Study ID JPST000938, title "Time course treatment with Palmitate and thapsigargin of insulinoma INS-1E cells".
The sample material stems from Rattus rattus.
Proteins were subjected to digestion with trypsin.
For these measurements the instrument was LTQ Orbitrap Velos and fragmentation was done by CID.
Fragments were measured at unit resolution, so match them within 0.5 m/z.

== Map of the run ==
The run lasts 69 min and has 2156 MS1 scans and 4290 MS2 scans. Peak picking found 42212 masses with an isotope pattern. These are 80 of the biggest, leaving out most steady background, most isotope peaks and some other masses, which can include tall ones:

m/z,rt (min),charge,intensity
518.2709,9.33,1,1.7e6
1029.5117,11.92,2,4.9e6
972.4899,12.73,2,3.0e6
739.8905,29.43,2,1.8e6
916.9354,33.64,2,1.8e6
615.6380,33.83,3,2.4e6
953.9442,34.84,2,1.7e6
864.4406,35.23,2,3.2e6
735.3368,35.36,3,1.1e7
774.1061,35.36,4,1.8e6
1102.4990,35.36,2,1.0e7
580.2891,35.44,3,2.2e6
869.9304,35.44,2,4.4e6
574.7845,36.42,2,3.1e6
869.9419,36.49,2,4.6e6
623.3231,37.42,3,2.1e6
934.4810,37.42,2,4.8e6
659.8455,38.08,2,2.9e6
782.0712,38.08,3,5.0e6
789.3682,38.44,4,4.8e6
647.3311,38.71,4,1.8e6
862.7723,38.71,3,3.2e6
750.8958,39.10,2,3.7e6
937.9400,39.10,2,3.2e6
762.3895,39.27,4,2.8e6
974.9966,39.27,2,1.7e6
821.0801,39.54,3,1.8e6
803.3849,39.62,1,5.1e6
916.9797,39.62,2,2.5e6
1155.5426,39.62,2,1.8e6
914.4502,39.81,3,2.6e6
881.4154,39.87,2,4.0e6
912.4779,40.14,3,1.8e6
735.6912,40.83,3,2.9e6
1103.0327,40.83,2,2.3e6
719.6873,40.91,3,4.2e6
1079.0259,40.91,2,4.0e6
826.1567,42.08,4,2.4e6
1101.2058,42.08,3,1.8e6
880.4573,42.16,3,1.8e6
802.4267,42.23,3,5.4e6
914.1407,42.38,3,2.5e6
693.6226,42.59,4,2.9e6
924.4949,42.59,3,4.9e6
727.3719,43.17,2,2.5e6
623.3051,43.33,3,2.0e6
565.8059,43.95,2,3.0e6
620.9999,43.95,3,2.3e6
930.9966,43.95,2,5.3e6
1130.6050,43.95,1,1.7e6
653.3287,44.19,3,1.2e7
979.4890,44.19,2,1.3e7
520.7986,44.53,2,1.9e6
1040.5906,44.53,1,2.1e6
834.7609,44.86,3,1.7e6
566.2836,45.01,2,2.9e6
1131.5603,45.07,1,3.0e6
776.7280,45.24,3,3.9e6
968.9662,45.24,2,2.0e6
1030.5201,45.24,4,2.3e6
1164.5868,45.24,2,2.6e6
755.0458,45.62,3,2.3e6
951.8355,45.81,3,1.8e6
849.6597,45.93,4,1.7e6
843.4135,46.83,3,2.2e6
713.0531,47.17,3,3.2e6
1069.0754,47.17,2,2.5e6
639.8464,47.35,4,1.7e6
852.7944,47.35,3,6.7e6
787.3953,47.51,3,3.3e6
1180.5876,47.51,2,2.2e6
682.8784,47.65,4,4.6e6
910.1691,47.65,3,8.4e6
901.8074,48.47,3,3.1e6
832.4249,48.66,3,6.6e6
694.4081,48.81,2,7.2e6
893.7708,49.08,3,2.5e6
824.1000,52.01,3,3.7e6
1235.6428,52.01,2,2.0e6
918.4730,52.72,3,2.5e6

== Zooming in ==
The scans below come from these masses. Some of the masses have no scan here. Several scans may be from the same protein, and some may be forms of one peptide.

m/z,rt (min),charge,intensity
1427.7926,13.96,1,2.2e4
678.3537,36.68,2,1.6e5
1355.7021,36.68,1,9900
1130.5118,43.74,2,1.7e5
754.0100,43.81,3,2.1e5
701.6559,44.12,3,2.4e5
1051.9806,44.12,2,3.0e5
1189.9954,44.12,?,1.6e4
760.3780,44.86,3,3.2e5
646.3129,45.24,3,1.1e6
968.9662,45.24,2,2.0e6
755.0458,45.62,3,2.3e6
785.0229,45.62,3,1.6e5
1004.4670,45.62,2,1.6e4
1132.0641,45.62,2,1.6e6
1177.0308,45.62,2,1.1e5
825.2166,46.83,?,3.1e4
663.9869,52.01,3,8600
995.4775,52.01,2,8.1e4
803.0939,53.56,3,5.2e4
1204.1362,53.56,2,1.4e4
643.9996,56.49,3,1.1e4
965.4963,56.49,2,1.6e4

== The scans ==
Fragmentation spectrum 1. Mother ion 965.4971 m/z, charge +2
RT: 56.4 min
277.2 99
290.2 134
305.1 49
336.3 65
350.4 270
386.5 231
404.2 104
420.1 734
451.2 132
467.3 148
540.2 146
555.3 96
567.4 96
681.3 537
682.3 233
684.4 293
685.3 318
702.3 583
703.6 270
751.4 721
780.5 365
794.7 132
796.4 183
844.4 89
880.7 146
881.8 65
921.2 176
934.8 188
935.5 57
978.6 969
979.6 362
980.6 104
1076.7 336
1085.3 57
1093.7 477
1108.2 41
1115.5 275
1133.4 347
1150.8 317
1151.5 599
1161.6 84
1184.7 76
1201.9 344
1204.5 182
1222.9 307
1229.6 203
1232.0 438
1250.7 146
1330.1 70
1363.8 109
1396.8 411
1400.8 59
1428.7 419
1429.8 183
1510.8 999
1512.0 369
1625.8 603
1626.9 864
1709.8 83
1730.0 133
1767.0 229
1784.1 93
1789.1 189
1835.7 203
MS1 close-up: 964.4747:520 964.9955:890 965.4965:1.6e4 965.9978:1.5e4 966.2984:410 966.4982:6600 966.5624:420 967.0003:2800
Proposed peptide: [iTRAQ8plex]-DFNVGDYIEAVLDR
Reliability: 0.99
Peak assignments:
mz,ion
290.2,y2
420.1,b1
555.3,y5-H2O
567.4,b2
681.3,b3
682.3,b3 M+1
684.4,y6-H2O
702.3,y6
780.5,b4
935.5,b6-NH3
978.6,y8
979.6,y8 M+1
1093.7,y9
1115.5,b7
1150.8,y10
1363.8,y12
1400.8,a10
1428.7,b10
1429.8,b10 M+1
1510.8,y13

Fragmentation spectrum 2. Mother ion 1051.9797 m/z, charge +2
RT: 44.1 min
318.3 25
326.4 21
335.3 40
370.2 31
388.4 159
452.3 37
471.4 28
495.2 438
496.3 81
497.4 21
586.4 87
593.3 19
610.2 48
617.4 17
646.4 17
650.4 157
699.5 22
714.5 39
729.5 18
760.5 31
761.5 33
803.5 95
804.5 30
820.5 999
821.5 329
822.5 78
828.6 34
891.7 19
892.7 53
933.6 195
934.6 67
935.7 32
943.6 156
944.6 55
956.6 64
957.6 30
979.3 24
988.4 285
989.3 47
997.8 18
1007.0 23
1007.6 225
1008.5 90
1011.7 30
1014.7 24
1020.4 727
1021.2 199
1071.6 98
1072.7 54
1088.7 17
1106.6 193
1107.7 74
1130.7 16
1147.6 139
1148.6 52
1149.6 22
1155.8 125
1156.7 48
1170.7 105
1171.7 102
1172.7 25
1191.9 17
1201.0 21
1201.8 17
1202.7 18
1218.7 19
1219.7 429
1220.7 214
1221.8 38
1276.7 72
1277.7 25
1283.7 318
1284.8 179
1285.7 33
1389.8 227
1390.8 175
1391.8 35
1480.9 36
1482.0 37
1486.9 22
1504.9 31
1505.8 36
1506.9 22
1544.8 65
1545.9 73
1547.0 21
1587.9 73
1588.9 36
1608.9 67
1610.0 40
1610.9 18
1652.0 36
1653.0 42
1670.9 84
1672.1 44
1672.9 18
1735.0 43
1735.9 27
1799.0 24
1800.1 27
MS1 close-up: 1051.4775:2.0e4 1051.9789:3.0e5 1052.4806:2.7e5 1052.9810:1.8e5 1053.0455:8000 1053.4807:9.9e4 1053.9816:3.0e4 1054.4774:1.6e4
Proposed peptide: [iTRAQ8plex]-M[Oxidation]M[Oxidation]DLEDVIPLDC[Carbamidomethyl]C[Carbamidomethyl]R
Reliability: 0.99
Peak assignments:
mz,ion
318.3,y2-NH3
335.3,y2
452.3,b1
495.2,y3
496.3,y3 M+1
593.3,y4-NH3
610.2,y4
714.5,b3
803.5,y6-NH3
804.5,y6-NH3 M+1
820.5,y6
821.5,y6 M+1
933.6,y7
934.6,y7 M+1
956.6,b5
957.6,b5 M+1
1014.7,y8-H2O
1071.6,b6
1072.7,b6 M+1
1147.6,y9
1148.6,y9 M+1
1170.7,b7
1276.7,y10
1277.7,y10 M+1
1283.7,b8
1284.8,b8 M+1
1389.8,y11
1390.8,y11 M+1
1504.9,y12
1505.8,y12 M+1
1608.9,b11
1610.0,b11 M+1

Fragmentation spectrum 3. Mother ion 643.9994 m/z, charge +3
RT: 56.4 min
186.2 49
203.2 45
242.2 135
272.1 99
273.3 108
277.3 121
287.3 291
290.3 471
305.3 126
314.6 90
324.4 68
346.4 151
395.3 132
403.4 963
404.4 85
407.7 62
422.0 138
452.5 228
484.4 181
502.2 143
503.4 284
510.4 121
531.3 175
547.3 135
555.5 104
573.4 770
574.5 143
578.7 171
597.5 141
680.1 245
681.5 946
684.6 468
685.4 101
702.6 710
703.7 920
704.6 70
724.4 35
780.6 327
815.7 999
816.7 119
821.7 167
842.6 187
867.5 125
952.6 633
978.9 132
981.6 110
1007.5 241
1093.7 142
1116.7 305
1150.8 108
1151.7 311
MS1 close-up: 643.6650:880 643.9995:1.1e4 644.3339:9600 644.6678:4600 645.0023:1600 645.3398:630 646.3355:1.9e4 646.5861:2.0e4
The same neutral mass as scan 1, at another charge and at about the same time. Shared peaks include that scan's b3, b4, y2, y6, y9 and y10.
Proposed peptide: [iTRAQ8plex]-DFNVGDYIEAVLDR
Reliability: 0.99
Peak assignments:
mz,ion
273.3,y2-NH3
287.3,y5++
290.3,y2
403.4,y3
404.4,y3 M+1
484.4,y4-H2O
547.3,y9++
555.5,y5-H2O
573.4,y5
574.5,y5 M+1
681.5,b3
702.6,y6
780.6,b4
815.7,y7
816.7,y7 M+1
952.6,b6
1093.7,y9
1150.8,y10

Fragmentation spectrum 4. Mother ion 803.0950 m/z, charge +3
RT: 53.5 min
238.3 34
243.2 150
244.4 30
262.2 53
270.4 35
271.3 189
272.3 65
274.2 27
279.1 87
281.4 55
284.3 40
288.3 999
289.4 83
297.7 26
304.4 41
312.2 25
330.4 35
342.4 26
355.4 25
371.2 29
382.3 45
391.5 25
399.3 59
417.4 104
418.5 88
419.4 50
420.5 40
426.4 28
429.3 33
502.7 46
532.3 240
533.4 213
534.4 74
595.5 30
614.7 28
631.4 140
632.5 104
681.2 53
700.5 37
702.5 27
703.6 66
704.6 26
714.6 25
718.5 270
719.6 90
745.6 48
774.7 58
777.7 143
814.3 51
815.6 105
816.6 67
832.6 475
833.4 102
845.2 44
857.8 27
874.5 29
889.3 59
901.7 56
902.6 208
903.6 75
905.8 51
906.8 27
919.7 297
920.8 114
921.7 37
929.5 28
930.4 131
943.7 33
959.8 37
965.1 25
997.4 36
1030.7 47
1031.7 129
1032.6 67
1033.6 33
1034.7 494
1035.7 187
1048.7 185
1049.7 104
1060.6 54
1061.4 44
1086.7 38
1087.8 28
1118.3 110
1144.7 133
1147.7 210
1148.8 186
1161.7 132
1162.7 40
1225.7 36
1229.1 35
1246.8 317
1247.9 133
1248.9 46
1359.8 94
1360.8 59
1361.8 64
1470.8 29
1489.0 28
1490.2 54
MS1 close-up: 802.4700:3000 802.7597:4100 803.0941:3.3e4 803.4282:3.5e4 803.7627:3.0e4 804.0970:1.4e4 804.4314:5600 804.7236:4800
Proposed peptide: [iTRAQ8plex]-LDPFQELVLESNSVDELR
Reliability: 0.99
Peak assignments:
mz,ion
270.4,y2-H2O
271.3,y2-NH3
288.3,y2
399.3,y3-H2O
417.4,y3
532.3,y4
631.4,y5
700.5,y6-H2O
718.5,y6
719.6,y6 M+1
777.7,b4
815.6,y7-NH3
816.6,y7-NH3 M+1
832.6,y7
833.4,y7 M+1
902.6,y8-NH3
903.6,y8-NH3 M+1
905.8,b5
906.8,b5 M+1
919.7,y8
920.8,y8 M+1
1034.7,b6
1035.7,b6 M+1
1048.7,y9
1049.7,y9 M+1
1144.7,y10-NH3
1147.7,b7
1148.8,b7 M+1
1161.7,y10
1162.7,y10 M+1
1246.8,b8
1247.9,b8 M+1
1359.8,b9
1360.8,b9 M+1
1489.0,b10

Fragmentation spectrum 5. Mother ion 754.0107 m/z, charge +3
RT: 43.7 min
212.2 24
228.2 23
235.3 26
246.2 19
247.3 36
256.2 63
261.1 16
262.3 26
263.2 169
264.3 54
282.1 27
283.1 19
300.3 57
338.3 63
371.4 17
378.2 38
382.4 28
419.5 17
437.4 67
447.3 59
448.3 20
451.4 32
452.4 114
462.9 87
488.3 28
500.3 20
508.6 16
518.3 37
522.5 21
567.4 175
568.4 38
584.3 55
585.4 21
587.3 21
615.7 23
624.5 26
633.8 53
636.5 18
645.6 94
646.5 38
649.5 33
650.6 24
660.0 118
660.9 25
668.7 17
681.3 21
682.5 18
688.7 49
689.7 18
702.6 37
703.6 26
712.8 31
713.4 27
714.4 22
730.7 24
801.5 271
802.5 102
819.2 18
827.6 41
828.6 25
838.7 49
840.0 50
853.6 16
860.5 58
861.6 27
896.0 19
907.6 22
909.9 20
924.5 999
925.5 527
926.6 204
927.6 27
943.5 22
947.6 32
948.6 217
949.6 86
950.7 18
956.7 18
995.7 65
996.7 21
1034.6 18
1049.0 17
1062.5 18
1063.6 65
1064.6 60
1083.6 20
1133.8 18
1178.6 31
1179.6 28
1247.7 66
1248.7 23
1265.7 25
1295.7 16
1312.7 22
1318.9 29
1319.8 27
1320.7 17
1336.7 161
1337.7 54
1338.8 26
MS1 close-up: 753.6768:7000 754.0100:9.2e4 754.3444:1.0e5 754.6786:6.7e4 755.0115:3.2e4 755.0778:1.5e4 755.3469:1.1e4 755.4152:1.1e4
Proposed peptide: [iTRAQ8plex]-FDYAFDDSAPNEM[Oxidation]VYR
Reliability: 0.99
Peak assignments:
mz,ion
338.3,y2
437.4,y3
452.4,b1
462.9,y7++
567.4,b2 or y4-NH3
584.3,y4
585.4,y4 M+1
660.0,b9-H2O++
702.6,a3
713.4,y5
801.5,b4
802.5,b4 M+1
827.6,y6
828.6,y6 M+1
924.5,y7
925.5,y7 M+1
948.6,b5
949.6,b5 M+1
995.7,y8
996.7,y8 M+1
1063.6,b6
1178.6,b7
1179.6,b7 M+1
1247.7,b8-H2O
1248.7,b8-H2O M+1
1265.7,b8
1312.7,y11
1336.7,b9
1337.7,b9 M+1

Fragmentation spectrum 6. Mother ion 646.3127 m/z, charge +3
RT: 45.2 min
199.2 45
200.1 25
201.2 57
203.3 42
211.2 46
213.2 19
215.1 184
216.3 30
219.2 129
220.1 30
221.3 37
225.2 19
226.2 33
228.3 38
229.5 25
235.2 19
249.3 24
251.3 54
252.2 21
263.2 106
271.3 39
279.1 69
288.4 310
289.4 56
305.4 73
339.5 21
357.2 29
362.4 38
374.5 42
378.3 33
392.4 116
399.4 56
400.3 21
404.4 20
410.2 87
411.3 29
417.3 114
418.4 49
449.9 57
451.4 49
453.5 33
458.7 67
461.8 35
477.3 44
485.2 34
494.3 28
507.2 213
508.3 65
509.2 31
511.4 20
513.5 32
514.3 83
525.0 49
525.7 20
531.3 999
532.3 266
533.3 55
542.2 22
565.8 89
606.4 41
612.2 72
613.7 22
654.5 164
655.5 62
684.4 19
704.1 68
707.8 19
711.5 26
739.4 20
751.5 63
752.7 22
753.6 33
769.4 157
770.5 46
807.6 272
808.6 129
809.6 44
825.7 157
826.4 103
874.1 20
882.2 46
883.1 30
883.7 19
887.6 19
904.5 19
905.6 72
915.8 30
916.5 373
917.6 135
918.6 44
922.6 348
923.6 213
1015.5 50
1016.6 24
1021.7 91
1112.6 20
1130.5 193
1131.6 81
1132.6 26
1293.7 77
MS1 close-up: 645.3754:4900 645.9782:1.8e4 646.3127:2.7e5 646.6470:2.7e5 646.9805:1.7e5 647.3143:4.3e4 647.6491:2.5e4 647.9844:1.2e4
Proposed peptide: [iTRAQ8plex]-SDFDM[Oxidation]VDYLNELR
Reliability: 0.99
Peak assignments:
mz,ion
288.4,y2
392.4,b1
399.4,y3-H2O
404.4,y6++
417.3,y3
461.8,y7++
507.2,b2
514.3,y4-NH3
531.3,y4
532.3,y4 M+1
565.8,b7++
654.5,b3
655.5,b3 M+1
751.5,b4-H2O
769.4,b4
770.5,b4 M+1
807.6,y6
808.6,y6 M+1
825.7,b11++
916.5,b5
917.6,b5 M+1
922.6,y7
923.6,y7 M+1
1015.5,b6
1016.6,b6 M+1
1021.7,y8
1130.5,b7
1131.6,b7 M+1
1293.7,b8

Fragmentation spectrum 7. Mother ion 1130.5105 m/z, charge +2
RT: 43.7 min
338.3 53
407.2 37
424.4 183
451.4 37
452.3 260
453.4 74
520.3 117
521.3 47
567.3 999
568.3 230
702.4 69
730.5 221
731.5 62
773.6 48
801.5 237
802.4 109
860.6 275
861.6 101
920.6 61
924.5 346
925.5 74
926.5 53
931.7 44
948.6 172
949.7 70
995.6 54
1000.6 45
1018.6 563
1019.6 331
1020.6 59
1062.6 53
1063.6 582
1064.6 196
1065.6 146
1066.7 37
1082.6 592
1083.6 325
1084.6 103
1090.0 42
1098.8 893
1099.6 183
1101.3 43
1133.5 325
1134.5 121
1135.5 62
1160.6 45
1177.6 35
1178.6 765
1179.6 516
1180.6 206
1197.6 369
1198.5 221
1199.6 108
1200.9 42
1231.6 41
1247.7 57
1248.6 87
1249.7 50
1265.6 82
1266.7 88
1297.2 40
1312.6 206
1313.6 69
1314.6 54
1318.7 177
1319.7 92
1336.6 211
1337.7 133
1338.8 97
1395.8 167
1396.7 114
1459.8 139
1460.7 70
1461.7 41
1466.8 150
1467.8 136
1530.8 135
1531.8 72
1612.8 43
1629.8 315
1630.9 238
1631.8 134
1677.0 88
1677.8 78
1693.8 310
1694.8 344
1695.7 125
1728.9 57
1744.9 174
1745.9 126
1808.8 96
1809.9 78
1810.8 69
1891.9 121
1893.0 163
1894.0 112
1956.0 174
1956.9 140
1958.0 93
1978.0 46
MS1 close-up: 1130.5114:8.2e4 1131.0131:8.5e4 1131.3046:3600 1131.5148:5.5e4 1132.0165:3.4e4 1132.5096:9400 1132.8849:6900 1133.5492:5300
Same neutral mass as scan 5, in a different charge state and at about the same time. The peaks in common include scan 5's b6, b7, b8, b9, y2, y7, y8 and y11.
Proposed peptide: [iTRAQ8plex]-FDYAFDDSAPNEM[Oxidation]VYR
Reliability: 0.99
Peak assignments:
mz,ion
338.3,y2
424.4,a1
452.3,b1
453.4,b1 M+1
567.3,b2
568.3,b2 M+1
702.4,a3
730.5,b3 or y12++
801.5,b4
802.4,b4 M+1
920.6,a5
924.5,y7
925.5,y7 M+1
948.6,b5
949.7,b5 M+1
995.6,y8
1063.6,b6
1082.6,y9
1083.6,y9 M+1
1160.6,b7-H2O
1178.6,b7
1179.6,b7 M+1
1197.6,y10
1198.5,y10 M+1
1247.7,b8-H2O
1265.6,b8
1312.6,y11
1313.6,y11 M+1
1318.7,b9-H2O
1319.7,b9-H2O M+1
1336.6,b9
1337.7,b9 M+1
1459.8,y12
1460.7,y12 M+1
1530.8,y13 or b11-NH3
1693.8,y14
1694.8,y14 M+1
1808.8,y15
1809.9,y15 M+1

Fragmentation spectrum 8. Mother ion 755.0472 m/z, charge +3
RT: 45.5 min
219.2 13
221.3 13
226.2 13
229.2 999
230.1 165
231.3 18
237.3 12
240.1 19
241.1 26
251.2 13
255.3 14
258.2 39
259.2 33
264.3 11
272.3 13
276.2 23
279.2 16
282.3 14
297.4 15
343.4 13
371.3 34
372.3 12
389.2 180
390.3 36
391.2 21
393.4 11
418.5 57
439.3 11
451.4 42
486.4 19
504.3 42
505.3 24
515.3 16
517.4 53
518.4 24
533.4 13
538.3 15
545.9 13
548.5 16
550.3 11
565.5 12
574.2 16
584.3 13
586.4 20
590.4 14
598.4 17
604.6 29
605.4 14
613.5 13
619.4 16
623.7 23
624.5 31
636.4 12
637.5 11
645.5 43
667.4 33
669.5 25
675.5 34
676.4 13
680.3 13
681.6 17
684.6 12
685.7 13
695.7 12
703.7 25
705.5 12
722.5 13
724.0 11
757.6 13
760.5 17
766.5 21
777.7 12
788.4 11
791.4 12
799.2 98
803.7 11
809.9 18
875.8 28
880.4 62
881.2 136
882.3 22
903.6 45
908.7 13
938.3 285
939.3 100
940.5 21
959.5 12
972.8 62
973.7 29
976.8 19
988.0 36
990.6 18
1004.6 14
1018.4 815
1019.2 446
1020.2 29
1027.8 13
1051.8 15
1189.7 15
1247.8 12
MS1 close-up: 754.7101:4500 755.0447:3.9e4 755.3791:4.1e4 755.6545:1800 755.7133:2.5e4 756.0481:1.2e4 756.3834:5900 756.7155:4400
Proposed peptide: [iTRAQ8plex]-IVSVGDDQEIHVYDC[Carbamidomethyl]PI
Reliability: 0.99
Peak assignments:
mz,ion
229.2,y2
371.3,y3-H2O
372.3,y3-H2O M+1
389.2,y3
418.5,b1
504.3,y4
517.4,b2
518.4,b2 M+1
586.4,b3-H2O
604.6,b3
605.4,b3 M+1
624.5,b9++
667.4,y5
703.7,b4
766.5,y6
799.2,b12++
903.6,y7
938.3,b14++
1018.4,b15++

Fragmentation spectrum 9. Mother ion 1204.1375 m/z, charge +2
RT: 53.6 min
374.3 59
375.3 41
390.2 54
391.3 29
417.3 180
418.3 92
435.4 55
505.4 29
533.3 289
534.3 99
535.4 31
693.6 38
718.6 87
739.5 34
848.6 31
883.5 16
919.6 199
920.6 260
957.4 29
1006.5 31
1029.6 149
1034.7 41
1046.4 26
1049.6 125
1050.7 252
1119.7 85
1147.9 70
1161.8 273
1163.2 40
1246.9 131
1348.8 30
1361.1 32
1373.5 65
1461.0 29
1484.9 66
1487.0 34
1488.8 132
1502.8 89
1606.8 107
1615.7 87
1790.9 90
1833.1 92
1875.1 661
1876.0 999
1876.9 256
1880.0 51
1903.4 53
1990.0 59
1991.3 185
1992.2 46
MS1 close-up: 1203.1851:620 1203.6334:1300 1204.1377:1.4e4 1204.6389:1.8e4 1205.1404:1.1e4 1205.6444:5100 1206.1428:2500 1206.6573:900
Same neutral mass as scan 4, at another charge and at about the same time. Shared peaks include that scan's b6, b7, b8, b10, y3, y6, y8 and y10.
Proposed peptide: [iTRAQ8plex]-LDPFQELVLESNSVDELR
Reliability: 0.99
Peak assignments:
mz,ion
417.3,y3
505.4,a2
533.3,b2
534.3,b2 M+1
718.6,y6
919.6,y8
1006.5,a6
1034.7,b6
1119.7,a7
1147.9,b7
1161.8,y10
1246.9,b8
1461.0,a10
1484.9,y13-H2O
1488.8,b10
1502.8,y13
1875.1,y16
1876.0,b14
1876.9,b14 M+1
1990.0,y17
1991.3,b15
1992.2,b15 M+1

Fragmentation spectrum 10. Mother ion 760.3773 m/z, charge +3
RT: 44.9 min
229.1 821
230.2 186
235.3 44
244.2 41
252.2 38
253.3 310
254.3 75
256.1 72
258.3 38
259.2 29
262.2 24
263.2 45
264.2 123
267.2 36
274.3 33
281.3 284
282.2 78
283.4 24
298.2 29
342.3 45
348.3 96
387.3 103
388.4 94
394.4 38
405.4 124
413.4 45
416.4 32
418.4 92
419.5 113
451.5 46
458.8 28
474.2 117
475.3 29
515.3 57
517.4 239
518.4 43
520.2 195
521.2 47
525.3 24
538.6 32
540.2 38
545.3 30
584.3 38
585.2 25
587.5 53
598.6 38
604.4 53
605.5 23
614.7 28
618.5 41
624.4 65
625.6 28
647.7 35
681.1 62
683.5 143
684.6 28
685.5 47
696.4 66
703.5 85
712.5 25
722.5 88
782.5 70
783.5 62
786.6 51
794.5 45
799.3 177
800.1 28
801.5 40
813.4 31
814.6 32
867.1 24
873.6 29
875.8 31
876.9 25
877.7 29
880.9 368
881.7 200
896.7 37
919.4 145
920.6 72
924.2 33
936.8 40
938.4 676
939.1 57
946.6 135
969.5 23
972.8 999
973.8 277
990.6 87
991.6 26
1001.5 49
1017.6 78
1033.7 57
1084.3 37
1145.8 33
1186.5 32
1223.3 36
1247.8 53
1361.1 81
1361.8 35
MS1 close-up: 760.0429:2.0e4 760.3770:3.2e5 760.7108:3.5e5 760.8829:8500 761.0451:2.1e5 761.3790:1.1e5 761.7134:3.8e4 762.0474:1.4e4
Against scan 8, this peptide measures about 15.99 Da heavier. Shared peaks include that scan's b1, b2, b3, b4, b9++, b12++ and b14++. Moved by the same mass: that scan's y3 to 405.4, y4 to 520.2, y5 to 683.5, y6 to 782.5, y7 to 919.4.
Proposed peptide: [iTRAQ8plex]-IVSVGDDQEIHVYDC[Carbamidomethyl]P[Oxidation]I
Reliability: 0.70
Peak assignments:
mz,ion
405.4,y3
418.4,b1
517.4,b2
518.4,b2 M+1
520.2,y4
521.2,y4 M+1
604.4,b3
605.5,b3 M+1
624.4,b9++
683.5,y5
684.6,y5 M+1
685.5,b4-H2O
703.5,b4
782.5,y6
799.3,b12++
880.9,b13++
919.4,y7
920.6,y7 M+1
938.4,b14++
990.6,b7
991.6,b7 M+1
1247.8,b9

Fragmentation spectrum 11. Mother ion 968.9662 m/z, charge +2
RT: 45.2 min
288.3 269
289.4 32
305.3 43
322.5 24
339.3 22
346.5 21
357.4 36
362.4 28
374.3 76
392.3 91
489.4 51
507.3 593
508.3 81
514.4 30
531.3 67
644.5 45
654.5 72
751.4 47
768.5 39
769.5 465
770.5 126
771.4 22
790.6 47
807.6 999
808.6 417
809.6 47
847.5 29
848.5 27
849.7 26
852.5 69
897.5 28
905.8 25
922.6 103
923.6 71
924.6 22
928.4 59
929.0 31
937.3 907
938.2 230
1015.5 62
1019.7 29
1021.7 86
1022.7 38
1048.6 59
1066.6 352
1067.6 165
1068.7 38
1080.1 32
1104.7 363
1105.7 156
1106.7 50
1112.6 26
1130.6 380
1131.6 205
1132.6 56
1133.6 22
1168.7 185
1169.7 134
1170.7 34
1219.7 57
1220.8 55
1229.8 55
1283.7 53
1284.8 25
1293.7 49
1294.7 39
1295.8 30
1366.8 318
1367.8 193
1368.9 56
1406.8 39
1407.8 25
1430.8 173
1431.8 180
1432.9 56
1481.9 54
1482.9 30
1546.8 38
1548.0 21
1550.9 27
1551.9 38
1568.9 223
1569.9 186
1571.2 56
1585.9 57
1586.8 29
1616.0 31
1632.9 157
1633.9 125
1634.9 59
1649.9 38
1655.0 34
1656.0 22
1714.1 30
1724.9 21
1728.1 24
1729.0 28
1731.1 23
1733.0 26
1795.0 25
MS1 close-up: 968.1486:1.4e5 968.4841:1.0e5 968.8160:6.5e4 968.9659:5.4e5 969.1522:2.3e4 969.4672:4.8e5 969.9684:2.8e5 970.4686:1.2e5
Same neutral mass as scan 6, at another charge and at about the same time. Shared peaks include scan 6's b6, b7, b8, y2, y4, y6, y7 and y8.
Proposed peptide: [iTRAQ8plex]-SDFDM[Oxidation]VDYLNELR
Reliability: 0.99
Peak assignments:
mz,ion
288.3,y2
392.3,b1
489.4,b2-H2O
507.3,b2
508.3,b2 M+1
514.4,y4-NH3
531.3,y4
644.5,y5
654.5,b3
751.4,b4-H2O
769.5,b4
770.5,b4 M+1
807.6,y6
808.6,y6 M+1
922.6,y7
923.6,y7 M+1
1015.5,b6
1021.7,y8
1022.7,y8 M+1
1112.6,b7-H2O
1130.6,b7
1131.6,b7 M+1
1168.7,y9
1169.7,y9 M+1
1283.7,y10
1284.8,y10 M+1
1293.7,b8
1294.7,b8 M+1
1406.8,b9
1407.8,b9 M+1
1430.8,y11
1431.8,y11 M+1
1632.9,b11-NH3
1633.9,b11-NH3 M+1
1649.9,b11

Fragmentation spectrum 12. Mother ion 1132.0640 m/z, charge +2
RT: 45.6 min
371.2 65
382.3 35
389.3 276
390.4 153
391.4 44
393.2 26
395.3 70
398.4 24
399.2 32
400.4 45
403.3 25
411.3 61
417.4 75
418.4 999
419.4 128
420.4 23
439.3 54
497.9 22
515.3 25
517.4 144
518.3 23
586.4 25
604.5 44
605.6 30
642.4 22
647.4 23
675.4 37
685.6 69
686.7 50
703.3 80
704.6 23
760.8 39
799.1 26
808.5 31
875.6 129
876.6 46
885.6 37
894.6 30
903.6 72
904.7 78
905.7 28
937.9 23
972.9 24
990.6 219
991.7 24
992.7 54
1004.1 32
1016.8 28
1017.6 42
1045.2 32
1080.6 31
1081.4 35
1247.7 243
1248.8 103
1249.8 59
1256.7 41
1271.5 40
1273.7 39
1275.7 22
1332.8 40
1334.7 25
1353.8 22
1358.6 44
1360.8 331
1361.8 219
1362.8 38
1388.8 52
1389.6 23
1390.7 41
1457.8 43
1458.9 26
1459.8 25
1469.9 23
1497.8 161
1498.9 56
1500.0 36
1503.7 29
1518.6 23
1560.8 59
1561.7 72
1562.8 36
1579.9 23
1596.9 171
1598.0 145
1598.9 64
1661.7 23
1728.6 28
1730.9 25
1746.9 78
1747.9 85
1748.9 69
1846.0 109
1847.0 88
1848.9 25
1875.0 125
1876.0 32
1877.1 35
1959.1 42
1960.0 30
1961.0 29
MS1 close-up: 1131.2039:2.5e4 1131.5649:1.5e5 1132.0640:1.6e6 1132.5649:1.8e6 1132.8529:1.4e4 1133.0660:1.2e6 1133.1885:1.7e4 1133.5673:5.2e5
The same neutral mass as scan 8, in a different charge state and at about the same time. The peaks in common include scan 8's b1, b2, b3, y3 and y7.
Proposed peptide: [iTRAQ8plex]-IVSVGDDQEIHVYDC[Carbamidomethyl]PI
Reliability: 0.99
Peak assignments:
mz,ion
371.2,y3-H2O
389.3,y3
418.4,b1
419.4,b1 M+1
517.4,b2
518.3,b2 M+1
586.4,b3-H2O
604.5,b3
685.6,b4-H2O
875.6,b6
876.6,b6 M+1
903.6,y7
990.6,b7
991.7,b7 M+1
1247.7,b9
1248.8,b9 M+1
1256.7,y10-NH3
1273.7,y10
1332.8,a10
1360.8,b10
1361.8,b10 M+1
1388.8,y11
1389.6,y11 M+1
1497.8,b11
1498.9,b11 M+1
1503.7,y12
1560.8,y13
1579.9,b12-NH3
1596.9,b12
1598.0,b12 M+1
1746.9,y15
1747.9,y15 M+1
1846.0,y16
1847.0,y16 M+1
1875.0,b14
1876.0,b14 M+1

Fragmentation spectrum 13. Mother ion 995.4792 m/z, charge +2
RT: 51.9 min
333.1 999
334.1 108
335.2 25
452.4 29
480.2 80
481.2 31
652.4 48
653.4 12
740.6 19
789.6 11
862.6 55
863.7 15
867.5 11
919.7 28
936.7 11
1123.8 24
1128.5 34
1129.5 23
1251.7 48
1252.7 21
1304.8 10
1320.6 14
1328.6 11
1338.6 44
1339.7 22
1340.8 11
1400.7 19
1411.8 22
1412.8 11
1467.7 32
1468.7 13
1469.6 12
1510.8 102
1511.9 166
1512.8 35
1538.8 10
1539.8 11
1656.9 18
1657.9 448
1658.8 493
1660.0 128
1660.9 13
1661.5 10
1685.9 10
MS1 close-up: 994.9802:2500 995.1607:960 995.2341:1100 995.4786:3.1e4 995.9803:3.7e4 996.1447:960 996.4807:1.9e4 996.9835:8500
Proposed peptide: [iTRAQ8plex]-FAEPIGGFQC[Carbamidomethyl]VFPGC[Carbamidomethyl]
Reliability: 0.99
Peak assignments:
mz,ion
333.1,y3
452.4,b1
480.2,y4
481.2,y4 M+1
652.4,b3
653.4,b3 M+1
862.6,b5
863.7,b5 M+1
919.7,b6
1123.8,b8
1128.5,y10
1129.5,y10 M+1
1251.7,b9
1252.7,b9 M+1
1338.6,y12
1339.7,y12 M+1
1411.8,b10
1412.8,b10 M+1
1467.7,y13
1468.7,y13 M+1
1510.8,b11
1657.9,b12
1658.8,b12 M+1

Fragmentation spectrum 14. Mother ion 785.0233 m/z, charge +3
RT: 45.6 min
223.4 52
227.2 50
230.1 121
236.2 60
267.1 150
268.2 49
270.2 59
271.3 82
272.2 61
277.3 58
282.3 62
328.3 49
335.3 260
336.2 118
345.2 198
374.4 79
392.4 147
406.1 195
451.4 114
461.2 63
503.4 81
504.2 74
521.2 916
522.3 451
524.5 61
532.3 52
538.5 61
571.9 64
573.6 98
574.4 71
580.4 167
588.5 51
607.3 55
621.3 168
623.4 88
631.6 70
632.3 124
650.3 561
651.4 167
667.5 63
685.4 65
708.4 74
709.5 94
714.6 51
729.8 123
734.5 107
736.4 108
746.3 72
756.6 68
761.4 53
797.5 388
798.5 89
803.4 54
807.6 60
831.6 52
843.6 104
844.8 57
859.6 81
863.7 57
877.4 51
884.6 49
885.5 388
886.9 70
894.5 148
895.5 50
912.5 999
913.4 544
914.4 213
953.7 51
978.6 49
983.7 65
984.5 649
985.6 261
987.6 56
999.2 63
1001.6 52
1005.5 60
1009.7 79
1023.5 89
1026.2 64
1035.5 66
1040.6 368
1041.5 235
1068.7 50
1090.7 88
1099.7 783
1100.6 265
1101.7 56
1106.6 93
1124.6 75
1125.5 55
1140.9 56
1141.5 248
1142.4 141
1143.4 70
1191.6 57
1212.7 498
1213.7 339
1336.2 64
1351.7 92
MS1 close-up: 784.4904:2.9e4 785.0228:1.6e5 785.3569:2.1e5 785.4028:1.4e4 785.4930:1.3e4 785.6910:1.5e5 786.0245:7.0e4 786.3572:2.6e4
Proposed peptide: [iTRAQ8plex]-SSTSW[Dioxidation]VDITQDFEDAC[Carbamidomethyl]R
Reliability: 0.90
Peak assignments:
mz,ion
335.3,y2
392.4,b1
451.4,a2
503.4,y4-H2O
521.2,y4 or y8++
580.4,b3
632.3,y5-H2O
650.3,y5
651.4,y5 M+1
667.5,b4
685.4,y11++
797.5,y6
798.5,y6 M+1
843.6,b12-H2O++
885.5,b5
894.5,y7-H2O
895.5,y7-H2O M+1
912.5,y7
913.4,y7 M+1
984.5,b6
985.6,b6 M+1
1023.5,y8-NH3
1040.6,y8
1041.5,y8 M+1
1099.7,b7
1100.6,b7 M+1
1141.5,y9
1142.4,y9 M+1
1212.7,b8
1213.7,b8 M+1
1351.7,y11-H2O

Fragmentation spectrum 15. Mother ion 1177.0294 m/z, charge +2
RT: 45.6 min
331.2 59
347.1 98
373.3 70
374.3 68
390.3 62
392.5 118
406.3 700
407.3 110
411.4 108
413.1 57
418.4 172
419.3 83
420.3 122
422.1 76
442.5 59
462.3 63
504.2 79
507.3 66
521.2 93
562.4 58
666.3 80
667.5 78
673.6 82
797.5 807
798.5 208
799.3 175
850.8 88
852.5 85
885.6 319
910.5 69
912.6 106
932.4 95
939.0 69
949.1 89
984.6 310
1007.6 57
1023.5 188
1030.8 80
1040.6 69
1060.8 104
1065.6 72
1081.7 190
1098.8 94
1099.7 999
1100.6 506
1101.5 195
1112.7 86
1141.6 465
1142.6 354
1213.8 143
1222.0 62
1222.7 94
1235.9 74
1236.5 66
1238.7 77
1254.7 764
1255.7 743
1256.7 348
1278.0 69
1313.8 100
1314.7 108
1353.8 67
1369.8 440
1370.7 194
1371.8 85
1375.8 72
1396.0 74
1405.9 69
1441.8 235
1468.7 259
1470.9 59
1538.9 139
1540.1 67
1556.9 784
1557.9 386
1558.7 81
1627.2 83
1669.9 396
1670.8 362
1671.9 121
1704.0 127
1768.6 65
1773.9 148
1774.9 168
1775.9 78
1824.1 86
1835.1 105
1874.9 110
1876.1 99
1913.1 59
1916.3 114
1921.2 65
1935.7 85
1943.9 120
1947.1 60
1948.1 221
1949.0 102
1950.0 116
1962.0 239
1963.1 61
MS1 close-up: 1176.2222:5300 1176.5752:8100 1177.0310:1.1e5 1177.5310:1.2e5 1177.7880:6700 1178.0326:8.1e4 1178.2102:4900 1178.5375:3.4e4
The same neutral mass as scan 14, in a different charge state and at about the same time. Shared peaks include that scan's b4, b5, b6, b7, y6, y7, y8 and y9.
Proposed peptide: [iTRAQ8plex]-SSTSW[Dioxidation]VDITQDFEDAC[Carbamidomethyl]R
Reliability: 0.90
Peak assignments:
mz,ion
392.5,b1
406.3,y3
407.3,y3 M+1
462.3,b2-NH3
504.2,y4-NH3
667.5,b4
797.5,y6
798.5,y6 M+1
885.6,b5
912.6,y7
984.6,b6
1023.5,y8-NH3
1040.6,y8
1081.7,b7-H2O
1099.7,b7
1100.6,b7 M+1
1141.6,y9
1142.6,y9 M+1
1236.5,y10-H2O
1254.7,y10
1255.7,y10 M+1
1313.8,b9
1369.8,y11
1370.7,y11 M+1
1441.8,b10
1468.7,y12
1538.9,b11-H2O
1540.1,b11-H2O M+1
1556.9,b11
1557.9,b11 M+1
1669.9,y13-NH3
1670.8,y13-NH3 M+1
1704.0,b12
1773.9,y14
1774.9,y14 M+1
1874.9,y15
1943.9,y16-H2O
1948.1,b14
1949.0,b14 M+1
1962.0,y16
1963.1,y16 M+1

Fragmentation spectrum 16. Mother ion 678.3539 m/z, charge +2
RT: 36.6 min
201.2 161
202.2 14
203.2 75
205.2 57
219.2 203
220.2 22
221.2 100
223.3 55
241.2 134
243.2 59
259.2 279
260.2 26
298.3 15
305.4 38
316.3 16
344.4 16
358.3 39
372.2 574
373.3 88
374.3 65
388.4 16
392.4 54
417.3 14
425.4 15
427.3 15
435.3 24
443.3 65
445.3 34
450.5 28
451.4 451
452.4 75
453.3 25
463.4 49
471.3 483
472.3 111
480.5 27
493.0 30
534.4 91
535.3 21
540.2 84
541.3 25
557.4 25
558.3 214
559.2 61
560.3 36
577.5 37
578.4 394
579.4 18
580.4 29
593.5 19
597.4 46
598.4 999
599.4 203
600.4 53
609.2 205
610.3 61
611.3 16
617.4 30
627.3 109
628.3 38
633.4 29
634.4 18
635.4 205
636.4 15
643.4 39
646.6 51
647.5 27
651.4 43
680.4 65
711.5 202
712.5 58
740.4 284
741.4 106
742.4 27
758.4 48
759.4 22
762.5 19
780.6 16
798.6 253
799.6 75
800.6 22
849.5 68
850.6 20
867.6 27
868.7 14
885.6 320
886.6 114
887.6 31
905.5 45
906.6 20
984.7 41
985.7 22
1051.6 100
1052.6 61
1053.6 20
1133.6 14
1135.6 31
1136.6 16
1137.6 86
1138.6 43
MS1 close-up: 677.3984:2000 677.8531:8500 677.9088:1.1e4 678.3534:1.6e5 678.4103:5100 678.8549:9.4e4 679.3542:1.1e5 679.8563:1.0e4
Proposed peptide: [Acetyl]-AEEVSSLM[Oxidation]K[iTRAQ8plex]
Reliability: 0.99
Peak assignments:
mz,ion
243.2,b2
372.2,b3
373.3,b3 M+1
451.4,y1
452.4,y1 M+1
471.3,b4
472.3,b4 M+1
557.4,y7++
558.3,b5
559.2,b5 M+1
580.4,y2-H2O
598.4,y2
599.4,y2 M+1
617.4,a6
627.3,b6-H2O
628.3,b6-H2O M+1
711.5,y3
712.5,y3 M+1
740.4,b7-H2O
741.4,b7-H2O M+1
758.4,b7
759.4,b7 M+1
798.6,y4
799.6,y4 M+1
867.6,y5-H2O
868.7,y5-H2O M+1
885.6,y5
886.6,y5 M+1
905.5,b8
906.6,b8 M+1
984.7,y6
985.7,y6 M+1

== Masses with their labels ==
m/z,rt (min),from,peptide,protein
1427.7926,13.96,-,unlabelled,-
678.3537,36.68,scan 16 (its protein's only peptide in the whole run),[Acetyl]-AEEVSSLM[Oxidation]K[iTRAQ8plex],Nt5c3b (rests on one peptide)
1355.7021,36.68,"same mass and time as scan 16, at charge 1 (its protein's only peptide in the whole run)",[Acetyl]-AEEVSSLM[Oxidation]K[iTRAQ8plex],Nt5c3b (rests on one peptide)
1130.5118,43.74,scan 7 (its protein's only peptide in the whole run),[iTRAQ8plex]-FDYAFDDSAPNEM[Oxidation]VYR,Kif2a (rests on one peptide)
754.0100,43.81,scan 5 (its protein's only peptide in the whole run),[iTRAQ8plex]-FDYAFDDSAPNEM[Oxidation]VYR,Kif2a (rests on one peptide)
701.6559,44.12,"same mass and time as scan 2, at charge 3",[iTRAQ8plex]-M[Oxidation]M[Oxidation]DLEDVIPLDC[Carbamidomethyl]C[Carbamidomethyl]R,Usp47
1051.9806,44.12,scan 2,[iTRAQ8plex]-M[Oxidation]M[Oxidation]DLEDVIPLDC[Carbamidomethyl]C[Carbamidomethyl]R,Usp47
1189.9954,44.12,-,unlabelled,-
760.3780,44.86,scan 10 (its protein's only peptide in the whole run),[iTRAQ8plex]-IVSVGDDQEIHVYDC[Carbamidomethyl]P[Oxidation]I (uncertain),"Skic8, if the peptide is right (rests on one peptide)"
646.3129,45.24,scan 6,[iTRAQ8plex]-SDFDM[Oxidation]VDYLNELR,Kpnb1
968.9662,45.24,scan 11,[iTRAQ8plex]-SDFDM[Oxidation]VDYLNELR,Kpnb1
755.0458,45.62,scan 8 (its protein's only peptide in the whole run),[iTRAQ8plex]-IVSVGDDQEIHVYDC[Carbamidomethyl]PI,Skic8 (rests on one peptide)
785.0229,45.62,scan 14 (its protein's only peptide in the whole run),[iTRAQ8plex]-SSTSW[Dioxidation]VDITQDFEDAC[Carbamidomethyl]R,Naa35 (rests on one peptide)
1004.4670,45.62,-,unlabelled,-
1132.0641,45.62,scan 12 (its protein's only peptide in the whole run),[iTRAQ8plex]-IVSVGDDQEIHVYDC[Carbamidomethyl]PI,Skic8 (rests on one peptide)
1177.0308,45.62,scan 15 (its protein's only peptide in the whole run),[iTRAQ8plex]-SSTSW[Dioxidation]VDITQDFEDAC[Carbamidomethyl]R,Naa35 (rests on one peptide)
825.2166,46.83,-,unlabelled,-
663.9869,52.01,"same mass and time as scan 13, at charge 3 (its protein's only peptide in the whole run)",[iTRAQ8plex]-FAEPIGGFQC[Carbamidomethyl]VFPGC[Carbamidomethyl],Ppme1 (rests on one peptide)
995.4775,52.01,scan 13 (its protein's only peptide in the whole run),[iTRAQ8plex]-FAEPIGGFQC[Carbamidomethyl]VFPGC[Carbamidomethyl],Ppme1 (rests on one peptide)
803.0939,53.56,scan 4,[iTRAQ8plex]-LDPFQELVLESNSVDELR,Usp47
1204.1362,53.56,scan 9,[iTRAQ8plex]-LDPFQELVLESNSVDELR,Usp47
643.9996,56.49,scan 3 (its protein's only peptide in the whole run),[iTRAQ8plex]-DFNVGDYIEAVLDR,Pygb (rests on one peptide)
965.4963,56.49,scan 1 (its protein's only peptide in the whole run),[iTRAQ8plex]-DFNVGDYIEAVLDR,Pygb (rests on one peptide)

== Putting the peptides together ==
- Scans 2, 4 and 9: 2 peptides of Ubiquitin carboxyl-terminal hydrolase 47 (Usp47, A0A8I6A571, Rattus norvegicus). These scans cover residues 664-677 and 1259-1276 of its 1395 residues.